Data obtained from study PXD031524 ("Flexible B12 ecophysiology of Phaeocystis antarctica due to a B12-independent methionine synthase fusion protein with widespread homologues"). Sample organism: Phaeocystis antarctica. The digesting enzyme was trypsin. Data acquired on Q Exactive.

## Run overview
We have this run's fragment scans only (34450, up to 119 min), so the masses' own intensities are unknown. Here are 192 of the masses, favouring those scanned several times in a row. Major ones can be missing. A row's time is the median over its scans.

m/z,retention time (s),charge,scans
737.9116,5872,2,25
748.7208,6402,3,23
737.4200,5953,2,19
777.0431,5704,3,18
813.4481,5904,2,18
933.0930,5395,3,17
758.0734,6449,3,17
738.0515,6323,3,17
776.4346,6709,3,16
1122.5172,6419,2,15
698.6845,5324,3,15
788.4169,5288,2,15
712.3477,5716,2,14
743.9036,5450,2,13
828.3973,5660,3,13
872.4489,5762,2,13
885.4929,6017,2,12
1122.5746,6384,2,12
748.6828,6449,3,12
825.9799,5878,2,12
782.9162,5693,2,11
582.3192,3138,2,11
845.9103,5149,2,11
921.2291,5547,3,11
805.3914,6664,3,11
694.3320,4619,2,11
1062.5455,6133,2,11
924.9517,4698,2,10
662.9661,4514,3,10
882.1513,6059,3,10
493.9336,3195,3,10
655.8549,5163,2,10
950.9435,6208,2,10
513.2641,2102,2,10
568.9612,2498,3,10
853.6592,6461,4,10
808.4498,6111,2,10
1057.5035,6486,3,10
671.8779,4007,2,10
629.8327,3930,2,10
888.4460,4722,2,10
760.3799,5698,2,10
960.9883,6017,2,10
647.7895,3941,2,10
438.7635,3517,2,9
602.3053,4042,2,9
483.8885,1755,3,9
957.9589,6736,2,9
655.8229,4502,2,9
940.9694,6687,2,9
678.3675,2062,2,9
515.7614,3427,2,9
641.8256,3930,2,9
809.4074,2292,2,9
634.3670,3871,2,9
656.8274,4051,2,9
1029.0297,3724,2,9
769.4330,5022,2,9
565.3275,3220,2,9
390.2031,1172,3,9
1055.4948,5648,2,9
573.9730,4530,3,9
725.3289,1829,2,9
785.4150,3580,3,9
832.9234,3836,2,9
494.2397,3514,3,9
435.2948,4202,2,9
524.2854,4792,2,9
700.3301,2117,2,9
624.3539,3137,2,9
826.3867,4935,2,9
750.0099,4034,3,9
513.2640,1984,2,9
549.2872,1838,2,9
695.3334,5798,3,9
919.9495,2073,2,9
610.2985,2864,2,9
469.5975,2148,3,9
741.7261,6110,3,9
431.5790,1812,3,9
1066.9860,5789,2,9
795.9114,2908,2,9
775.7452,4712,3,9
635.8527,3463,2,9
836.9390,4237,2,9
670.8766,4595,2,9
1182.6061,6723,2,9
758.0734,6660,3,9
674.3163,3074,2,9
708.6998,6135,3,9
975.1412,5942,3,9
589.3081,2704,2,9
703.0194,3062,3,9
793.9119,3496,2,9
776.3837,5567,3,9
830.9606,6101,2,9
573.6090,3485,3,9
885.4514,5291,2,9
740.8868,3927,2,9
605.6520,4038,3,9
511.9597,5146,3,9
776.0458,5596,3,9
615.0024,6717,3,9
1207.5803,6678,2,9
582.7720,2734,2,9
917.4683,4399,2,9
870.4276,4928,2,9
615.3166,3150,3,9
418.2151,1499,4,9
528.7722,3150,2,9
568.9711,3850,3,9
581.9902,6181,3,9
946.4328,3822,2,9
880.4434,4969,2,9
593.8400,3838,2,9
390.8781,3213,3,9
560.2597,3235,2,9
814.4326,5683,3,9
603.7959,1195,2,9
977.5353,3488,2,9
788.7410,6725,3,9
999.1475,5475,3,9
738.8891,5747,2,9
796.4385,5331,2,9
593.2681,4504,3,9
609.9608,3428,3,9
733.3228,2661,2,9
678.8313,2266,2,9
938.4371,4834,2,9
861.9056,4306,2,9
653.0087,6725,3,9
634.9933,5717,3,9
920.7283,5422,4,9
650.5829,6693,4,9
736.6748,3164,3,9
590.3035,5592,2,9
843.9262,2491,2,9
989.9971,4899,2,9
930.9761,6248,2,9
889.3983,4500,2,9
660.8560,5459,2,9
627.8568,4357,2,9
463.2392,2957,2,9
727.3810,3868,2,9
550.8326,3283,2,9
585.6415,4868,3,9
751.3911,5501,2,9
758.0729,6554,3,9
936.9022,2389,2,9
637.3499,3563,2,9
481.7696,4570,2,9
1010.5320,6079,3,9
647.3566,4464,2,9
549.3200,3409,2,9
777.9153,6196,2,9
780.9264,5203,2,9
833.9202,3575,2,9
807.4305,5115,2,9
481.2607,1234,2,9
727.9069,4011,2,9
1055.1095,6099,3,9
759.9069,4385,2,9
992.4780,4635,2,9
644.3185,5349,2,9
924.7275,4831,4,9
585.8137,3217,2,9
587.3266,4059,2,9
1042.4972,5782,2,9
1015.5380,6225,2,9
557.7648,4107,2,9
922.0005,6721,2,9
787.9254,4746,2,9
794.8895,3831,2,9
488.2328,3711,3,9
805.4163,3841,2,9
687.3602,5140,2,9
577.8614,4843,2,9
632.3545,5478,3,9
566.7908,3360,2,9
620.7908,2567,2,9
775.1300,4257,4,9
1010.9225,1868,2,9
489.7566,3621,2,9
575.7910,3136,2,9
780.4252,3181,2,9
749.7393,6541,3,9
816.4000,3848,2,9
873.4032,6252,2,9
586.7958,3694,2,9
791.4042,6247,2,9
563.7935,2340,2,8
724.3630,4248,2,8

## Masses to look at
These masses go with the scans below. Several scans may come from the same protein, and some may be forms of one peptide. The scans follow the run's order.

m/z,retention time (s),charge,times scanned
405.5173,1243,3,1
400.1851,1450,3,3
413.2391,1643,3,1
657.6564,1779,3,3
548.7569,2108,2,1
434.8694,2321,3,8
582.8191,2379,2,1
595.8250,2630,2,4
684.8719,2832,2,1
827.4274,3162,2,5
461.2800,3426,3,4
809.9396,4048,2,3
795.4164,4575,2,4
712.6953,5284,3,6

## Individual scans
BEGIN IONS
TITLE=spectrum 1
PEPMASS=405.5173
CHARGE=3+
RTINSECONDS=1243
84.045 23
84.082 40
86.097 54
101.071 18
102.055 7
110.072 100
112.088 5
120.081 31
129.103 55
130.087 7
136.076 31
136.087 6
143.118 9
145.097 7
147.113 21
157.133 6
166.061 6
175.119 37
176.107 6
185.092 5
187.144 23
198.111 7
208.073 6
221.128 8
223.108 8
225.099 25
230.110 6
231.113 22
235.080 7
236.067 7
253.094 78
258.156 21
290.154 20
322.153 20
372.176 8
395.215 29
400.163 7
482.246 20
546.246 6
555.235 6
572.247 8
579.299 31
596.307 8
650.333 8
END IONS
Assignment: DHFTAPSHM[+15.9949]R
Chance of being right: 0.98
Peak labels:
Imm-H	110.072
Imm-R-NH3	112.088
Imm-F	120.081
y1	175.119
y3-CH4SO(2+)	198.111
a2	225.099
y3(2+)	230.110
b2-H2O	235.080
b2	253.094
y2-CH4SO	258.156
y2	322.153
y3-CH4SO	395.215
b3	400.163
y4-CH4SO	482.246
y4	546.246
b5	572.247
y5-CH4SO	579.299
y6-CH4SO	650.333

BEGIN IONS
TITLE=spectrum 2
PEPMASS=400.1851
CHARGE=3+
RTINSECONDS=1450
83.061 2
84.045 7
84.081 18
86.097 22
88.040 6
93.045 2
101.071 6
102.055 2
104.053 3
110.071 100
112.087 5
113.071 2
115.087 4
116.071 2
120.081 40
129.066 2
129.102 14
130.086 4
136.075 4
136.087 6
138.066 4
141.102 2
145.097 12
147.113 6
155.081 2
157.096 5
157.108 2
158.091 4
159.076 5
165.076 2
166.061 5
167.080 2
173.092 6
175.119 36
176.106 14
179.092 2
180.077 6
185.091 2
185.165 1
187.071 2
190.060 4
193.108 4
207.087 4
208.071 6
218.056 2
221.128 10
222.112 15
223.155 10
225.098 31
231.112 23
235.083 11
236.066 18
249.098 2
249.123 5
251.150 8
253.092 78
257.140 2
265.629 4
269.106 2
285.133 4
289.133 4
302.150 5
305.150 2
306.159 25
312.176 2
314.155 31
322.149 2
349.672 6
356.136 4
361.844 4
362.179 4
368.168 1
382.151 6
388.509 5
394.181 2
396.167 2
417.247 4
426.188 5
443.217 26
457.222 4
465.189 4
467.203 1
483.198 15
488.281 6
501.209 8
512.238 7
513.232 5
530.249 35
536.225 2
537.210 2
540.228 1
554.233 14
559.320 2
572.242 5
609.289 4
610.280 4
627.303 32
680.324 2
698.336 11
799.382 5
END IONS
Against scan 1, this peptide measures about 16.00 Da lighter. Recurring here: that scan's b2, b5 and y1. Shifted by that mass, divided by the ion's charge: scan 1's y2 to 306.159, y3(2+) to 222.112, y4 to 530.249.
Assignment: DHFTAPSHMR
Chance of being right: 0.99
Peak labels:
a1	88.040
Imm-M	104.053
Imm-H	110.071
Imm-R-NH3	112.087
Imm-F	120.081
int TA-CO	145.097
int TA-H2O	155.081
int PS-CO	157.096
y1-H2O	157.108
y1-NH3	158.091
int PS-H2O	167.080
int TA	173.092
y1	175.119
int PS	185.091
int FT-CO	221.128
y3(2+)	222.112
a2	225.098
int FT-H2O	231.112
b2-H2O	235.083
int FT	249.123
b2	253.092
int HF-CO	257.140
y4(2+)	265.629
int HM	269.106
int HF	285.133
y2-NH3	289.133
y5-H2O(2+)	305.150
y2	306.159
y5(2+)	314.155
int PSH	322.149
y6(2+)	349.672
int SHM	356.136
y9(3+)	361.844
y9(3+) isotope	362.179
b3-H2O	382.151
p-H2O(3+)	394.181
y3-NH3	426.188
y3	443.217
b4-H2O	483.198
b4	501.209
y4-H2O	512.238
y4	530.249
b5-H2O	554.233
b5	572.242
y5-H2O	609.289
y5-NH3	610.280
y5	627.303
y6-H2O	680.324
y6	698.336
y7	799.382

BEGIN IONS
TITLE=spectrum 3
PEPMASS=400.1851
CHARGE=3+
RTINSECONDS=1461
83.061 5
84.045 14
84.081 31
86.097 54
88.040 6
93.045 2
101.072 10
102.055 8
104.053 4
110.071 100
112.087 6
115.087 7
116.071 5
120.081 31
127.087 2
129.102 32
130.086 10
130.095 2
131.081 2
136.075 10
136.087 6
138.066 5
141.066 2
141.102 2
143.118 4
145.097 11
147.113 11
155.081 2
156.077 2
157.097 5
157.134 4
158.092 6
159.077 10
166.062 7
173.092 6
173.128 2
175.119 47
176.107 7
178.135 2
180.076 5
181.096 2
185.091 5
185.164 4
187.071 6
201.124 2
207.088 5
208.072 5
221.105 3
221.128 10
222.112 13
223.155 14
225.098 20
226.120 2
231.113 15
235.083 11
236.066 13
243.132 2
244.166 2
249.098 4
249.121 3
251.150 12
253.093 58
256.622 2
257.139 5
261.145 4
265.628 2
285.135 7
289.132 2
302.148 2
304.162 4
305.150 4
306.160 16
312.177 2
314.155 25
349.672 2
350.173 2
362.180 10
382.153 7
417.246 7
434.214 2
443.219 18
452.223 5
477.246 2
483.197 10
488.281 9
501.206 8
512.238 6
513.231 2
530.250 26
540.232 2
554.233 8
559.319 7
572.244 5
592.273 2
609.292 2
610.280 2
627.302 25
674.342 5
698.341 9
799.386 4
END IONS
Same precursor as scan 2 and at about the same time. Shared peaks include that scan's y3(2+), y4, y4(2+), y5, y5(2+), y6, y6(2+) and y7.
Assignment: DHFTAPSHMR
Chance of being right: 0.99
Peak labels:
a1	88.040
Imm-M	104.053
Imm-H	110.071
Imm-R-NH3	112.087
Imm-F	120.081
int TA-CO	145.097
int TA-H2O	155.081
int PS-CO	157.097
y1-NH3	158.092
int TA	173.092
y1	175.119
int PS	185.091
int FT-CO	221.128
y3(2+)	222.112
a2	225.098
int FT-H2O	231.113
b2-H2O	235.083
int FT	249.121
b2	253.093
y4-H2O(2+)	256.622
int HF-CO	257.139
y4(2+)	265.628
int HF	285.135
y2-NH3	289.132
y5-H2O(2+)	305.150
y2	306.160
y5(2+)	314.155
y6(2+)	349.672
b3-H2O	382.153
y3	443.219
b4-H2O	483.197
b4	501.206
y4-H2O	512.238
y4	530.250
b5-H2O	554.233
b5	572.244
y5-H2O	609.292
y5-NH3	610.280
y5	627.302
y6	698.341
y7	799.386

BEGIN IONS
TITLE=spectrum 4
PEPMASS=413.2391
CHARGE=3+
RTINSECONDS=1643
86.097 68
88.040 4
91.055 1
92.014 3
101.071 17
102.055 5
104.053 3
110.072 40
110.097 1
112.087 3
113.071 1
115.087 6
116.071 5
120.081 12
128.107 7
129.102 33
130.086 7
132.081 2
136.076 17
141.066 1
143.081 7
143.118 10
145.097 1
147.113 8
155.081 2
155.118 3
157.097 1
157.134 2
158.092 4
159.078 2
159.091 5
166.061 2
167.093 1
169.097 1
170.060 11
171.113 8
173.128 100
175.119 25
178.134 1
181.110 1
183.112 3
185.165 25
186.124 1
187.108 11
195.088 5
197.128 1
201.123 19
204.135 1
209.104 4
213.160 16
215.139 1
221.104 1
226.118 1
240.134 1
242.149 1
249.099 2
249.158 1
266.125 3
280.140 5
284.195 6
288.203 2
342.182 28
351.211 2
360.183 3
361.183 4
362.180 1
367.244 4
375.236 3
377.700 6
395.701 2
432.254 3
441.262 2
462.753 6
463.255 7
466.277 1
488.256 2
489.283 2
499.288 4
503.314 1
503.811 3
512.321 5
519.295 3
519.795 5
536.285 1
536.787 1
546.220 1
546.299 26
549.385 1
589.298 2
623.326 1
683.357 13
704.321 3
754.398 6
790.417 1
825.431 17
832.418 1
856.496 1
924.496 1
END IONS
Assignment: TVLVAAHGNSIR
Chance of being right: 0.99
Peak labels:
Imm-L/I	86.097
Imm-H	110.072
Imm-R-NH3	112.087
int AA-CO	115.087
int AA	143.081
int VA-CO	143.118
y1-NH3	158.092
int HG-CO	167.093
int VA	171.113
a2	173.128
y1	175.119
int AH-CO	181.110
b2-H2O	183.112
int VL-CO	185.165
int HG	195.088
b2	201.123
int AH	209.104
int VL	213.160
int VAA	242.149
int AHG	266.125
int AAH	280.140
int LVA	284.195
y2	288.203
y6(2+)	342.182
y3	375.236
y7(2+)	377.700
y9(2+)	462.753
y9(2+) isotope	463.255
y10(2+)	519.295
y5	546.299
y6	683.357
y7	754.398
y8	825.431
y9	924.496

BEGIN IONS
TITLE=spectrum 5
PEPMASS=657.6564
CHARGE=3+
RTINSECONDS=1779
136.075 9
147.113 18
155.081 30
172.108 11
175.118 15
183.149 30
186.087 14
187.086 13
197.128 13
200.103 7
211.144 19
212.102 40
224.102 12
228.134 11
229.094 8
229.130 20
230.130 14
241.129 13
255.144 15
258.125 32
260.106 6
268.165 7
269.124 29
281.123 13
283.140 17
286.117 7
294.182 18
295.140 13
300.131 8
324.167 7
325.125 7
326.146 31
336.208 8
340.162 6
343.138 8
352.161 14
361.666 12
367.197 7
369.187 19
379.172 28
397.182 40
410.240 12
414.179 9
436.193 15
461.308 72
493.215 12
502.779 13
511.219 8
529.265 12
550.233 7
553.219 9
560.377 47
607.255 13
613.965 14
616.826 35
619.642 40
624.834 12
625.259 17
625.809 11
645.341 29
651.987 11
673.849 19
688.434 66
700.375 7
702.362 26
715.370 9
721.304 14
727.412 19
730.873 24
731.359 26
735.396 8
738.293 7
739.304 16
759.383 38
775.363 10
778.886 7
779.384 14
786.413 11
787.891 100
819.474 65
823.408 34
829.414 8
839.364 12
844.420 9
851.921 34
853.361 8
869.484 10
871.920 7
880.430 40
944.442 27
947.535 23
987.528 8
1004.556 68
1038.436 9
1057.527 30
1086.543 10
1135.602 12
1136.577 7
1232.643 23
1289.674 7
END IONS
Assignment: GGPGGAGGGGGGPMGQMQVGK[+42.0470]SK
Chance of being right: 0.85
Peak labels:
y1	147.113
int GP	155.081
int GQ	186.087
b3	212.102
int QV	228.134
int GGGG	229.094
a4	241.129
int QM	260.106
b4	269.124
int PGGA	283.140
b5	326.146
y6-NH3(2+)	336.208
int PGGAG	340.162
a6	369.187
b6-H2O	379.172
b6	397.182
y7(2+)	410.240
int PMGQ	414.179
b7-H2O	436.193
y4	461.308
b8-H2O	493.215
y9(2+)	502.779
b8	511.219
b9-H2O	550.233
y5	560.377
b10-H2O	607.255
y11(2+)	616.826
y21(3+)	619.642
b10	625.259
y12(2+)	645.341
p-NH3(3+)	651.987
y13(2+)	673.849
y6	688.434
y14(2+)	702.362
b12-H2O	721.304
y15(2+)	730.873
b12	739.304
y16(2+)	759.383
y17-H2O(2+)	778.886
y17-NH3(2+)	779.384
y17(2+)	787.891
y7	819.474
y18(2+)	823.408
y19(2+)	851.921
y20-NH3(2+)	871.920
y20(2+)	880.430
y8	947.535
y9-NH3	987.528
y9	1004.556
y10	1135.602
y11	1232.643
y12	1289.674

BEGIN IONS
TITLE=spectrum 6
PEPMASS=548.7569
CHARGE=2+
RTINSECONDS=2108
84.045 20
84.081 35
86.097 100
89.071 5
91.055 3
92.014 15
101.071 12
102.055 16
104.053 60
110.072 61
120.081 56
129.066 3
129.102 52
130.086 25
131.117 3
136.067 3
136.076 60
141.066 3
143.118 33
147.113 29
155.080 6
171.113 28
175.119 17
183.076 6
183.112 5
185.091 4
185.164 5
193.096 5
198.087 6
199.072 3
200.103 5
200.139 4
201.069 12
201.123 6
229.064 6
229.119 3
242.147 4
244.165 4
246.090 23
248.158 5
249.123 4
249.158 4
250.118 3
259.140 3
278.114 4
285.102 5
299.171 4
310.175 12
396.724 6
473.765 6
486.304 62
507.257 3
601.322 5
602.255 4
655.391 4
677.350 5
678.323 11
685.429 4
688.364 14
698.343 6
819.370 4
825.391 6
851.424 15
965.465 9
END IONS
Assignment: MNYSDPITR
Chance of being right: 0.99
Peak labels:
Imm-L/I	86.097
Imm-M	104.053
Imm-Y	136.076
y1	175.119
b2-NH3	229.064
b2	246.090
y2-NH3	259.140
y4	486.304
y6	688.364
y7	851.424
y8	965.465

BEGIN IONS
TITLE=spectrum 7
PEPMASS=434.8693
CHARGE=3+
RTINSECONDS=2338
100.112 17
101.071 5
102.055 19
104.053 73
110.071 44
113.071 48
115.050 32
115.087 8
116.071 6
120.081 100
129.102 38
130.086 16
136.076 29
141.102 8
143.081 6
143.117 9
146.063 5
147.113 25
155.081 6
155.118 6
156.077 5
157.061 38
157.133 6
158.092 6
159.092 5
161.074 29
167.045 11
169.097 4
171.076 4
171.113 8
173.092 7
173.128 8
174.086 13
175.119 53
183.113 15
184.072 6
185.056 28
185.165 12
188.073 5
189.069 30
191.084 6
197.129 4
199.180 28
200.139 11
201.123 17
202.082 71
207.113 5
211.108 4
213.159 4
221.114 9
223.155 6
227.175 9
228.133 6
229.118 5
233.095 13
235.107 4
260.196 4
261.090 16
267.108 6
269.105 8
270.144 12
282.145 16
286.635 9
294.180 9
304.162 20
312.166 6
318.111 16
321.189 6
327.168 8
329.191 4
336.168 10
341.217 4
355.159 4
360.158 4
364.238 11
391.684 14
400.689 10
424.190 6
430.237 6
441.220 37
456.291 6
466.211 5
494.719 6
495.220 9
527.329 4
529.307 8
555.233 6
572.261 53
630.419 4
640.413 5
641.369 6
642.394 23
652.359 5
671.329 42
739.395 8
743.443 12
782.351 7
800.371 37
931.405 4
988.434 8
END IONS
Assignment: SNLGMEVMHER
Chance of being right: 0.99
Peak labels:
Imm-E	102.055
Imm-M	104.053
Imm-H	110.071
y1-NH3	158.092
a2	174.086
y1	175.119
b2-H2O	184.072
b2-NH3	185.056
b2	202.082
y3(2+)	221.114
y4(2+)	286.635
y2	304.162
int GME	318.111
y5(2+)	336.168
b4-NH3	355.159
int MEV	360.158
y6-H2O(2+)	391.684
y6(2+)	400.689
y3-NH3	424.190
y3	441.220
y7(2+)	466.211
y8(2+)	494.719
y4-NH3	555.233
y4	572.261
y5	671.329
y6	800.371
y7	931.405
y8	988.434

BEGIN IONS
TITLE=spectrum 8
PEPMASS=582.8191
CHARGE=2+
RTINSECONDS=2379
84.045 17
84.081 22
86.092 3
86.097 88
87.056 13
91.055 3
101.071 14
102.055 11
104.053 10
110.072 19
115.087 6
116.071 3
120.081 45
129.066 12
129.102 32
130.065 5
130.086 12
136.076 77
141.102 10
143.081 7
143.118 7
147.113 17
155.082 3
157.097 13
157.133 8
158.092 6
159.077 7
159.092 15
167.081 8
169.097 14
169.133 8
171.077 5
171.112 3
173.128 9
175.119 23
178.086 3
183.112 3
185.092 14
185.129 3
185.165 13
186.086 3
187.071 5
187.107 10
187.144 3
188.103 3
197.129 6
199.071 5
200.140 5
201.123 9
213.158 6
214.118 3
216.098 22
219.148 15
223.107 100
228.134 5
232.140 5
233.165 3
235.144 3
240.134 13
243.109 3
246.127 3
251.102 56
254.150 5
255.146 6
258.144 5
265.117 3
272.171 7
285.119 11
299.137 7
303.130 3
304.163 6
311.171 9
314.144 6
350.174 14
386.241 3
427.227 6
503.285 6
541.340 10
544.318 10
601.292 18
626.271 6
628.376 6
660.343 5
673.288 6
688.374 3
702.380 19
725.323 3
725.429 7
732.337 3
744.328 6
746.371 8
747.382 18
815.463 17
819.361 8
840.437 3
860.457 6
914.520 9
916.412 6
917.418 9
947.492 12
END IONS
Assignment: SYVLAQNIEK
Chance of being right: 0.98
Peak labels:
Imm-E-H2O	84.045
Imm-K-NH3	84.081
Imm-L/I	86.097
Imm-N	87.056
Imm-Q	101.071
Imm-E	102.055
y1-H2O	129.102
y1-NH3	130.086
Imm-Y	136.076
y1	147.113
a2	223.107
b2	251.102
y2-H2O	258.144
int AQN	314.144
b3	350.174
int LAQN	427.227
y4	503.285
y6	702.380
y7	815.463
y8	914.520

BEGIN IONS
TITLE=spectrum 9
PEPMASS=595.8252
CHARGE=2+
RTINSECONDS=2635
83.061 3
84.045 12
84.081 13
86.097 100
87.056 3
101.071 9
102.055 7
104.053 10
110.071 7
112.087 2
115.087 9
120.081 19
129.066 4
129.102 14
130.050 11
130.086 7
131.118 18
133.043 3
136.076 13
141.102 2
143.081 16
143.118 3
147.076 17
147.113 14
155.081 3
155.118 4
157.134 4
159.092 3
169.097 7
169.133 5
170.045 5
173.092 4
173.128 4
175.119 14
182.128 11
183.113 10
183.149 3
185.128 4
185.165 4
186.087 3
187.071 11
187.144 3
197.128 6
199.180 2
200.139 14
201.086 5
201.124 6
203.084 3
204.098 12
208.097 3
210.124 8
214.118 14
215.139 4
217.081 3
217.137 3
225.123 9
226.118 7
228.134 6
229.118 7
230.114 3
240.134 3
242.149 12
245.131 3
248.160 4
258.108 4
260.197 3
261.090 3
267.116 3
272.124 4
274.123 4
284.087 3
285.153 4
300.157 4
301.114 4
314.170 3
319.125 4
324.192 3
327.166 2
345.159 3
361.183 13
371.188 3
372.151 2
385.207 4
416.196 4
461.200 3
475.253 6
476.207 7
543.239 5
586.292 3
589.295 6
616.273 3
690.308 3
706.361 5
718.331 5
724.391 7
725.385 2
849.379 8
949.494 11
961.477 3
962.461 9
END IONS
Assignment: LQPQTTDFIK
Chance of being right: 0.40
Peak labels:
Imm-Q-NH3	84.045
Imm-K-NH3	84.081
Imm-L/I	86.097
Imm-Q	101.071
Imm-F	120.081
y1-H2O	129.102
y1-NH3	130.086
y1	147.113
b2-NH3	225.123
b2	242.149
y2	260.197
int PQT	327.166
y8(2+)	475.253
int PQTTD	543.239
int PQTTDF	690.308
y6	724.391
y8	949.494

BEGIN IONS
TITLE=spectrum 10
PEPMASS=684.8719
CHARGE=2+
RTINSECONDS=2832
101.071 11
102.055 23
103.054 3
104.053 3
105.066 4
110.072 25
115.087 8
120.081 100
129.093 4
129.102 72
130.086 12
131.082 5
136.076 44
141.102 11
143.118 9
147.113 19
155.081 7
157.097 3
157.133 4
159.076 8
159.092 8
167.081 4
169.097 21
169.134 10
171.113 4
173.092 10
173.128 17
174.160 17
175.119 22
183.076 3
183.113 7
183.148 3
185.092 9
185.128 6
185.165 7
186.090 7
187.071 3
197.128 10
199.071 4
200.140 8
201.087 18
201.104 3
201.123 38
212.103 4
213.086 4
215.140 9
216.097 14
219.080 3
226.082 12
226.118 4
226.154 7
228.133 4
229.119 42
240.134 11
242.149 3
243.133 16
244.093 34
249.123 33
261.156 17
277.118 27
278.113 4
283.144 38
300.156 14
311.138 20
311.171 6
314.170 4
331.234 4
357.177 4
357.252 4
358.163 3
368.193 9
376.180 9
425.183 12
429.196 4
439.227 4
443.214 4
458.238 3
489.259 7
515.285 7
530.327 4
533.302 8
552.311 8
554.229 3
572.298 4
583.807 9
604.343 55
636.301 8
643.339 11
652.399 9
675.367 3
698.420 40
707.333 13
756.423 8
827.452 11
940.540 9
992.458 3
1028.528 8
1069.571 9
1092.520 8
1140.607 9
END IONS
Assignment: VEAELEPAAQALK
Chance of being right: 0.99
Peak labels:
Imm-Q	101.071
Imm-E	102.055
y1-H2O	129.102
y1-NH3	130.086
y1	147.113
a2	201.123
b2	229.119
b3	300.156
y3	331.234
b4	429.196
y5	530.327
y7	698.420
y8	827.452
y9	940.540
y10	1069.571
b11-NH3	1092.520
y11	1140.607

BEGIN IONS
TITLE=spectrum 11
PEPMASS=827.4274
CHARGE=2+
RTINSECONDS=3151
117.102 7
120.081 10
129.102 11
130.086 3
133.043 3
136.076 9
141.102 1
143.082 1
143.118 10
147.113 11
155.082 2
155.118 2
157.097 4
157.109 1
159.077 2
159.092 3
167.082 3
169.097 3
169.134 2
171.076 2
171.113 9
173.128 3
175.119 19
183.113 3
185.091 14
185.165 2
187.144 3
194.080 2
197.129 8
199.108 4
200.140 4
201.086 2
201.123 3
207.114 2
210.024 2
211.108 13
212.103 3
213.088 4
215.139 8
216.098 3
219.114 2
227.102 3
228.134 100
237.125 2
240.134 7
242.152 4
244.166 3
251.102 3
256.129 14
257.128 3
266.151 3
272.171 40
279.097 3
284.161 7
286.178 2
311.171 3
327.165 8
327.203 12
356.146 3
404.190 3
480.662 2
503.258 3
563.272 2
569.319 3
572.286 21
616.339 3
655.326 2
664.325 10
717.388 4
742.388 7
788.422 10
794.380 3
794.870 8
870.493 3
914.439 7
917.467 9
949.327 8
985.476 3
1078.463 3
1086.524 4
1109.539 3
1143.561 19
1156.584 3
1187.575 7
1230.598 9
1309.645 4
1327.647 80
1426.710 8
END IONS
Assignment: VQVPSPEEATLVNDR
Chance of being right: 0.99
Peak labels:
int PS-CO	157.097
y1-H2O	157.109
int PS-H2O	167.082
int VP-CO	169.134
y1	175.119
int PS	185.091
int TL-CO	187.144
int VP	197.129
int PE-CO	199.108
a2	200.140
int EA	201.086
b2-NH3	211.108
int TL	215.139
int PE	227.102
b2	228.134
int VPS-H2O	266.151
int VPS	284.161
int ATL	286.178
b3	327.203
int PEE	356.146
y3	404.190
y4	503.258
y10-H2O(2+)	563.272
y10(2+)	572.286
y5	616.339
y12-H2O(2+)	655.326
y12(2+)	664.325
y6	717.388
y7	788.422
y8	917.467
y10	1143.561
y11	1230.598
y12-H2O	1309.645
y12	1327.647
y13	1426.710

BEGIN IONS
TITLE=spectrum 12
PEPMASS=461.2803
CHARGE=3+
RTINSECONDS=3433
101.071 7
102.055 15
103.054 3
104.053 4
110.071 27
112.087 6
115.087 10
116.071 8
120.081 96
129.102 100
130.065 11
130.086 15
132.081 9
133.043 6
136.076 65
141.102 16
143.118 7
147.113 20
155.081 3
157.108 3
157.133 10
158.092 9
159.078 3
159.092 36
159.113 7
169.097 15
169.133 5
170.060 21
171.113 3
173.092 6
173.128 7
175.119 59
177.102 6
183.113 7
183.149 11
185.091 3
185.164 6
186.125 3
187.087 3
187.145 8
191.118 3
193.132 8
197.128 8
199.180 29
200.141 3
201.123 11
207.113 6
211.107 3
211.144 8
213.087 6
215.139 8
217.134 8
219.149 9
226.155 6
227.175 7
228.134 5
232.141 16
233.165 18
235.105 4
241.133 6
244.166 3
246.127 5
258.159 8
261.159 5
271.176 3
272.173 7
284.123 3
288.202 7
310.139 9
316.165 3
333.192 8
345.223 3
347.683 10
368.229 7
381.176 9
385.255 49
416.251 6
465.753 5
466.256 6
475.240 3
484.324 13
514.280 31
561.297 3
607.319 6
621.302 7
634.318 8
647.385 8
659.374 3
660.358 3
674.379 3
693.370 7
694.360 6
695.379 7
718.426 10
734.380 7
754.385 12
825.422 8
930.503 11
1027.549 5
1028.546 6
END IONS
Assignment: ILKPPDAYVPIR
Chance of being right: 0.99
Peak labels:
Imm-R-NH3	112.087
Imm-Y	136.076
y1-H2O	157.108
y1-NH3	158.092
b3-H2O(2+)	169.133
y1	175.119
y3(2+)	193.132
a2	199.180
b2	227.175
y2-NH3	271.176
int PDA	284.123
y2	288.202
int PPD	310.139
int PPDA	381.176
y3	385.255
y8(2+)	465.753
y8(2+) isotope	466.256
y4	484.324
y9(2+)	514.280
y5	647.385
y6	718.426
y8	930.503
y9	1027.549
y9 isotope	1028.546

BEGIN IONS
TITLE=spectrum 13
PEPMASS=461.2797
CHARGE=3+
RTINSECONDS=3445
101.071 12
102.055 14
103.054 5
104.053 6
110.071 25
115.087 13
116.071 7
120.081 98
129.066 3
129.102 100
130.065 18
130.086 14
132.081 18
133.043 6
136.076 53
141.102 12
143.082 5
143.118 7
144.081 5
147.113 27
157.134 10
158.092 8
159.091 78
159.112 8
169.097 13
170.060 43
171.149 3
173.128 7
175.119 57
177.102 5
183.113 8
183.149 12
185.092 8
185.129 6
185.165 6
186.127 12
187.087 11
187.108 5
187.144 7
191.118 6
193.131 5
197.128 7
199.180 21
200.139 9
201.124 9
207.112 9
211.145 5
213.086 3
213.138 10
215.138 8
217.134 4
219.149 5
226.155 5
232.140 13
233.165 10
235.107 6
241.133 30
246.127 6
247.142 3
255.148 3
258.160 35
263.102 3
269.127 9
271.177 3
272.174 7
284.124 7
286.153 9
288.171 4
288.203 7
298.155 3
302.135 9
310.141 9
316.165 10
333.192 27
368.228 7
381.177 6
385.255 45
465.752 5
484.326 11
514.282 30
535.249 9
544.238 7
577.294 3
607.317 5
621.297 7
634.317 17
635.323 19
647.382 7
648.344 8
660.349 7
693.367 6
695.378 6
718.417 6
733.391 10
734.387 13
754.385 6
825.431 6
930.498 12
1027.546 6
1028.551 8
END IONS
The same precursor as scan 12 and at about the same time. The peaks in common include scan 12's y3(2+), y4, y5, y6, y8, y8(2+), y9 and y9(2+).
Assignment: ILKPPDAYVPIR
Chance of being right: 0.99
Peak labels:
Imm-Y	136.076
y1-NH3	158.092
y1	175.119
y3(2+)	193.131
a2	199.180
y2-NH3	271.177
int PDA	284.124
y2	288.203
int PPD	310.141
b7(2+)	368.228
int PPDA	381.177
y3	385.255
y8(2+)	465.752
y4	484.326
y9(2+)	514.282
int PPDAY	544.238
y5	647.382
y6	718.417
y8	930.498
y9	1027.546

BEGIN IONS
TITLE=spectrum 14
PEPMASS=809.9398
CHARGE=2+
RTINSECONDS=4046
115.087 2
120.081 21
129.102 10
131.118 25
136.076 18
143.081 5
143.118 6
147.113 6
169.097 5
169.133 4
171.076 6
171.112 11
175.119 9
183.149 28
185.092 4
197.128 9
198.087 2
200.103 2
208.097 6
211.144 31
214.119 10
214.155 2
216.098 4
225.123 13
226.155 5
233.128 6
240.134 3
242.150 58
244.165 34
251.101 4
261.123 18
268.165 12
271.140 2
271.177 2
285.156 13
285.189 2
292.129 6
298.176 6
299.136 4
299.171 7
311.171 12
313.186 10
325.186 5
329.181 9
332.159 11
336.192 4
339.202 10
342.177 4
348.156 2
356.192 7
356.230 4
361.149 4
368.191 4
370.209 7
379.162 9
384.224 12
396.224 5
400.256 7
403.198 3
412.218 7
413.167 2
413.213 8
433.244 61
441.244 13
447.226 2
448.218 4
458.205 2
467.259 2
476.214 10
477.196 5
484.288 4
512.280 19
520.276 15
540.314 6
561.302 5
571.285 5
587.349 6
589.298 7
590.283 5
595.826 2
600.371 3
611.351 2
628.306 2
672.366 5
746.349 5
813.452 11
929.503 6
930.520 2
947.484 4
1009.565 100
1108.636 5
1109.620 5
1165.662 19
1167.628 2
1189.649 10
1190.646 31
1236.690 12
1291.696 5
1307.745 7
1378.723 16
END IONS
Assignment: LQSTPYSELSIGVPK
Chance of being right: 0.99
Peak labels:
y1-H2O	129.102
Imm-Y	136.076
y1	147.113
a2	214.155
b2-NH3	225.123
y2-H2O	226.155
b2	242.150
y2	244.165
b3-H2O	311.171
b3	329.181
y4	400.256
b4-H2O	412.218
y6	600.371
y11	1189.649

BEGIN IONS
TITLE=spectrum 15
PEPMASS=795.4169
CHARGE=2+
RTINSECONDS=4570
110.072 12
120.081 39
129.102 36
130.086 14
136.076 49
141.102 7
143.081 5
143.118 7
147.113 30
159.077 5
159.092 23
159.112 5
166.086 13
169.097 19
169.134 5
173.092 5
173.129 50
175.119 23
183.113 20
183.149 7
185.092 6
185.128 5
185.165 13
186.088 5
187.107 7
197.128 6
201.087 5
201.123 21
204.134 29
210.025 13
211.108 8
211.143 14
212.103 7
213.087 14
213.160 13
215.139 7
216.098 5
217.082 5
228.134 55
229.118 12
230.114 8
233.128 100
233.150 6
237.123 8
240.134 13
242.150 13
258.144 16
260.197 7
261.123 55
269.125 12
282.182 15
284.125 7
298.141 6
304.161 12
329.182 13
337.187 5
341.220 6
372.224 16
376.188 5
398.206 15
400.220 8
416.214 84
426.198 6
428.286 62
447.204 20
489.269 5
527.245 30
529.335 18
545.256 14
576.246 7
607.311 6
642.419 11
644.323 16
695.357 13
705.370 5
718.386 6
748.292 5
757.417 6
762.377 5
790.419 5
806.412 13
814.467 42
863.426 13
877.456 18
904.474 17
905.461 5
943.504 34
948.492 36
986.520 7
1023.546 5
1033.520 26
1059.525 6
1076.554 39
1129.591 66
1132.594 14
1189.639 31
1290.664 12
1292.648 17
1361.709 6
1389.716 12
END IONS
Assignment: TVPYWEGDITPALK
Chance of being right: 0.99
Peak labels:
y1-H2O	129.102
y1-NH3	130.086
Imm-Y	136.076
y1	147.113
Imm-W	159.092
a2	173.129
b2-H2O	183.113
b2	201.123
y2	260.197
int PAL	282.182
y4	428.286
int PYW	447.204
y5	529.335
int PYWE	576.246
y6	642.419
y12(2+)	695.357
int PYWEGD	748.292
y8	814.467
y9	943.504
y10	1129.591
y11	1292.648
y12	1389.716

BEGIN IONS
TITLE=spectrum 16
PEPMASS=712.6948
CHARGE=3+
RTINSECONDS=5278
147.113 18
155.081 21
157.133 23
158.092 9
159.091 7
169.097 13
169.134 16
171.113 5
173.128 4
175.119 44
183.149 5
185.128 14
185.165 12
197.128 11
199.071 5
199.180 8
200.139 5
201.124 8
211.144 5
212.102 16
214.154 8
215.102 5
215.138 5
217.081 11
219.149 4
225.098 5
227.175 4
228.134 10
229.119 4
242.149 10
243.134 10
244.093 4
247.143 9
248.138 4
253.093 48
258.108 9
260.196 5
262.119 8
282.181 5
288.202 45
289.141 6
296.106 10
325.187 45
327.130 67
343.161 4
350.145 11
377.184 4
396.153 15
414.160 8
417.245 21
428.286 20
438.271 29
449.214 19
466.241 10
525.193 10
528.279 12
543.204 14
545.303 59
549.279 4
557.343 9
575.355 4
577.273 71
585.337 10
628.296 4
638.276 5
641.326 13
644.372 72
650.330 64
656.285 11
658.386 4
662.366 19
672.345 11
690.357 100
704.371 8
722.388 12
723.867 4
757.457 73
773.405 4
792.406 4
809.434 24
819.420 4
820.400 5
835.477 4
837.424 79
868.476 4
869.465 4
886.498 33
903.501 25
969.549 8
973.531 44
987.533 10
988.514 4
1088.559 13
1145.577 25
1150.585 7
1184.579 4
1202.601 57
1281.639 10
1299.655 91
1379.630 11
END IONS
Assignment: DHPVQLFPGGDSELVQELR
Chance of being right: 0.99
Peak labels:
int PG	155.081
y1-NH3	158.092
int PV-CO	169.134
y1	175.119
int PV	197.128
int SE-H2O	199.071
int VQ-CO	200.139
int PGG	212.102
int QL-CO	214.154
int EL-CO	215.138
int SE	217.081
a2	225.098
int VQ	228.134
int QL	242.149
int EL	243.134
b2	253.093
int QE	258.108
y2	288.202
b5(2+)	289.141
int PVQ	325.187
int PGGD	327.130
b3	350.145
int PGGDS	414.160
y3	417.245
int PVQL	438.271
b4	449.214
y4-NH3	528.279
int PGGDSE	543.204
y4	545.303
a5	549.279
b5	577.273
int PVQLF	585.337
y12-H2O(2+)	641.326
y5	644.372
y12(2+)	650.330
a6	662.366
b6-H2O	672.345
b6	690.357
y13(2+)	723.867
y6	757.457
a7	809.434
b7-H2O	819.420
b7-NH3	820.400
b7	837.424
y7-NH3	869.465
y7	886.498
y8	973.531
y9	1088.559
y10	1145.577
y11-H2O	1184.579
y11	1202.601
y12-H2O	1281.639
y12	1299.655
b13	1379.630

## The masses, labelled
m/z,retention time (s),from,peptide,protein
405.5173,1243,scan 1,DHFTAPSHM[+15.9949]R,KOW domain-containing protein (A0A7S0HHD8)
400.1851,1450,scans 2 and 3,DHFTAPSHMR,KOW domain-containing protein (A0A7S0HHD8)
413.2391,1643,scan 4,TVLVAAHGNSIR,"phosphoglycerate mutase (2,3-diphosphoglycerate-dependent) (A0A7S0EV78)"
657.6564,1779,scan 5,GGPGGAGGGGGGPMGQMQVGK[+42.0470]SK,AAA+ ATPase domain-containing protein (A0A7S0EH16)
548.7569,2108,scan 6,MNYSDPITR,PCI domain-containing protein (A0A7S0HRL9)
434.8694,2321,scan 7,SNLGMEVMHER,psbA
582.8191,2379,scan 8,SYVLAQNIEK,PCI domain-containing protein (A0A7S0HRL9)
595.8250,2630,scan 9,LQPQTTDFIK (only a guess),"Uncharacterized protein (A0A7S0E5G5), if the peptide is right"
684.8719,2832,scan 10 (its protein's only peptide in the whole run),VEAELEPAAQALK,Uncharacterized protein (A0A7S0HNW0) (rests on one peptide)
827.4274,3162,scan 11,VQVPSPEEATLVNDR,proton-translocating NAD(P)(+) transhydrogenase (A0A7S0E2C6)
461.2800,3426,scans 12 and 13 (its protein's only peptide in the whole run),ILKPPDAYVPIR,Splicing factor 3B subunit 1 domain-containing protein (A0A7S0EYD2) (rests on one peptide)
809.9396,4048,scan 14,LQSTPYSELSIGVPK,proton-translocating NAD(P)(+) transhydrogenase (A0A7S0E2C6)
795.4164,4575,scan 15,TVPYWEGDITPALK,"phosphoglycerate mutase (2,3-diphosphoglycerate-dependent) (A0A7S0EV78)"
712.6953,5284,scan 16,DHPVQLFPGGDSELVQELR,AAA+ ATPase domain-containing protein (A0A7S0EH16)

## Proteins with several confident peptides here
- Scans 4 and 15: 2 peptides of phosphoglycerate mutase (2,3-diphosphoglycerate-dependent) (PANT1444_LOCUS13652, A0A7S0EV78). These scans cover residues 199-212 and 216-227 of its 300 residues.
- Scans 5 and 16: 2 peptides of AAA+ ATPase domain-containing protein (PANT1444_LOCUS8057, A0A7S0EH16). These scans cover residues 122-140 and 187-209 of its 349 residues.
- Scans 6 and 8: 2 peptides of PCI domain-containing protein (PANT1444_LOCUS16650, A0A7S0HRL9). These scans cover residues 105-113 and 234-243 of its 250 residues.
- Scans 11 and 14: 2 peptides of proton-translocating NAD(P)(+) transhydrogenase (PANT1444_LOCUS2863, A0A7S0E2C6). These scans cover residues 31-45 and 110-124 of its 298 residues.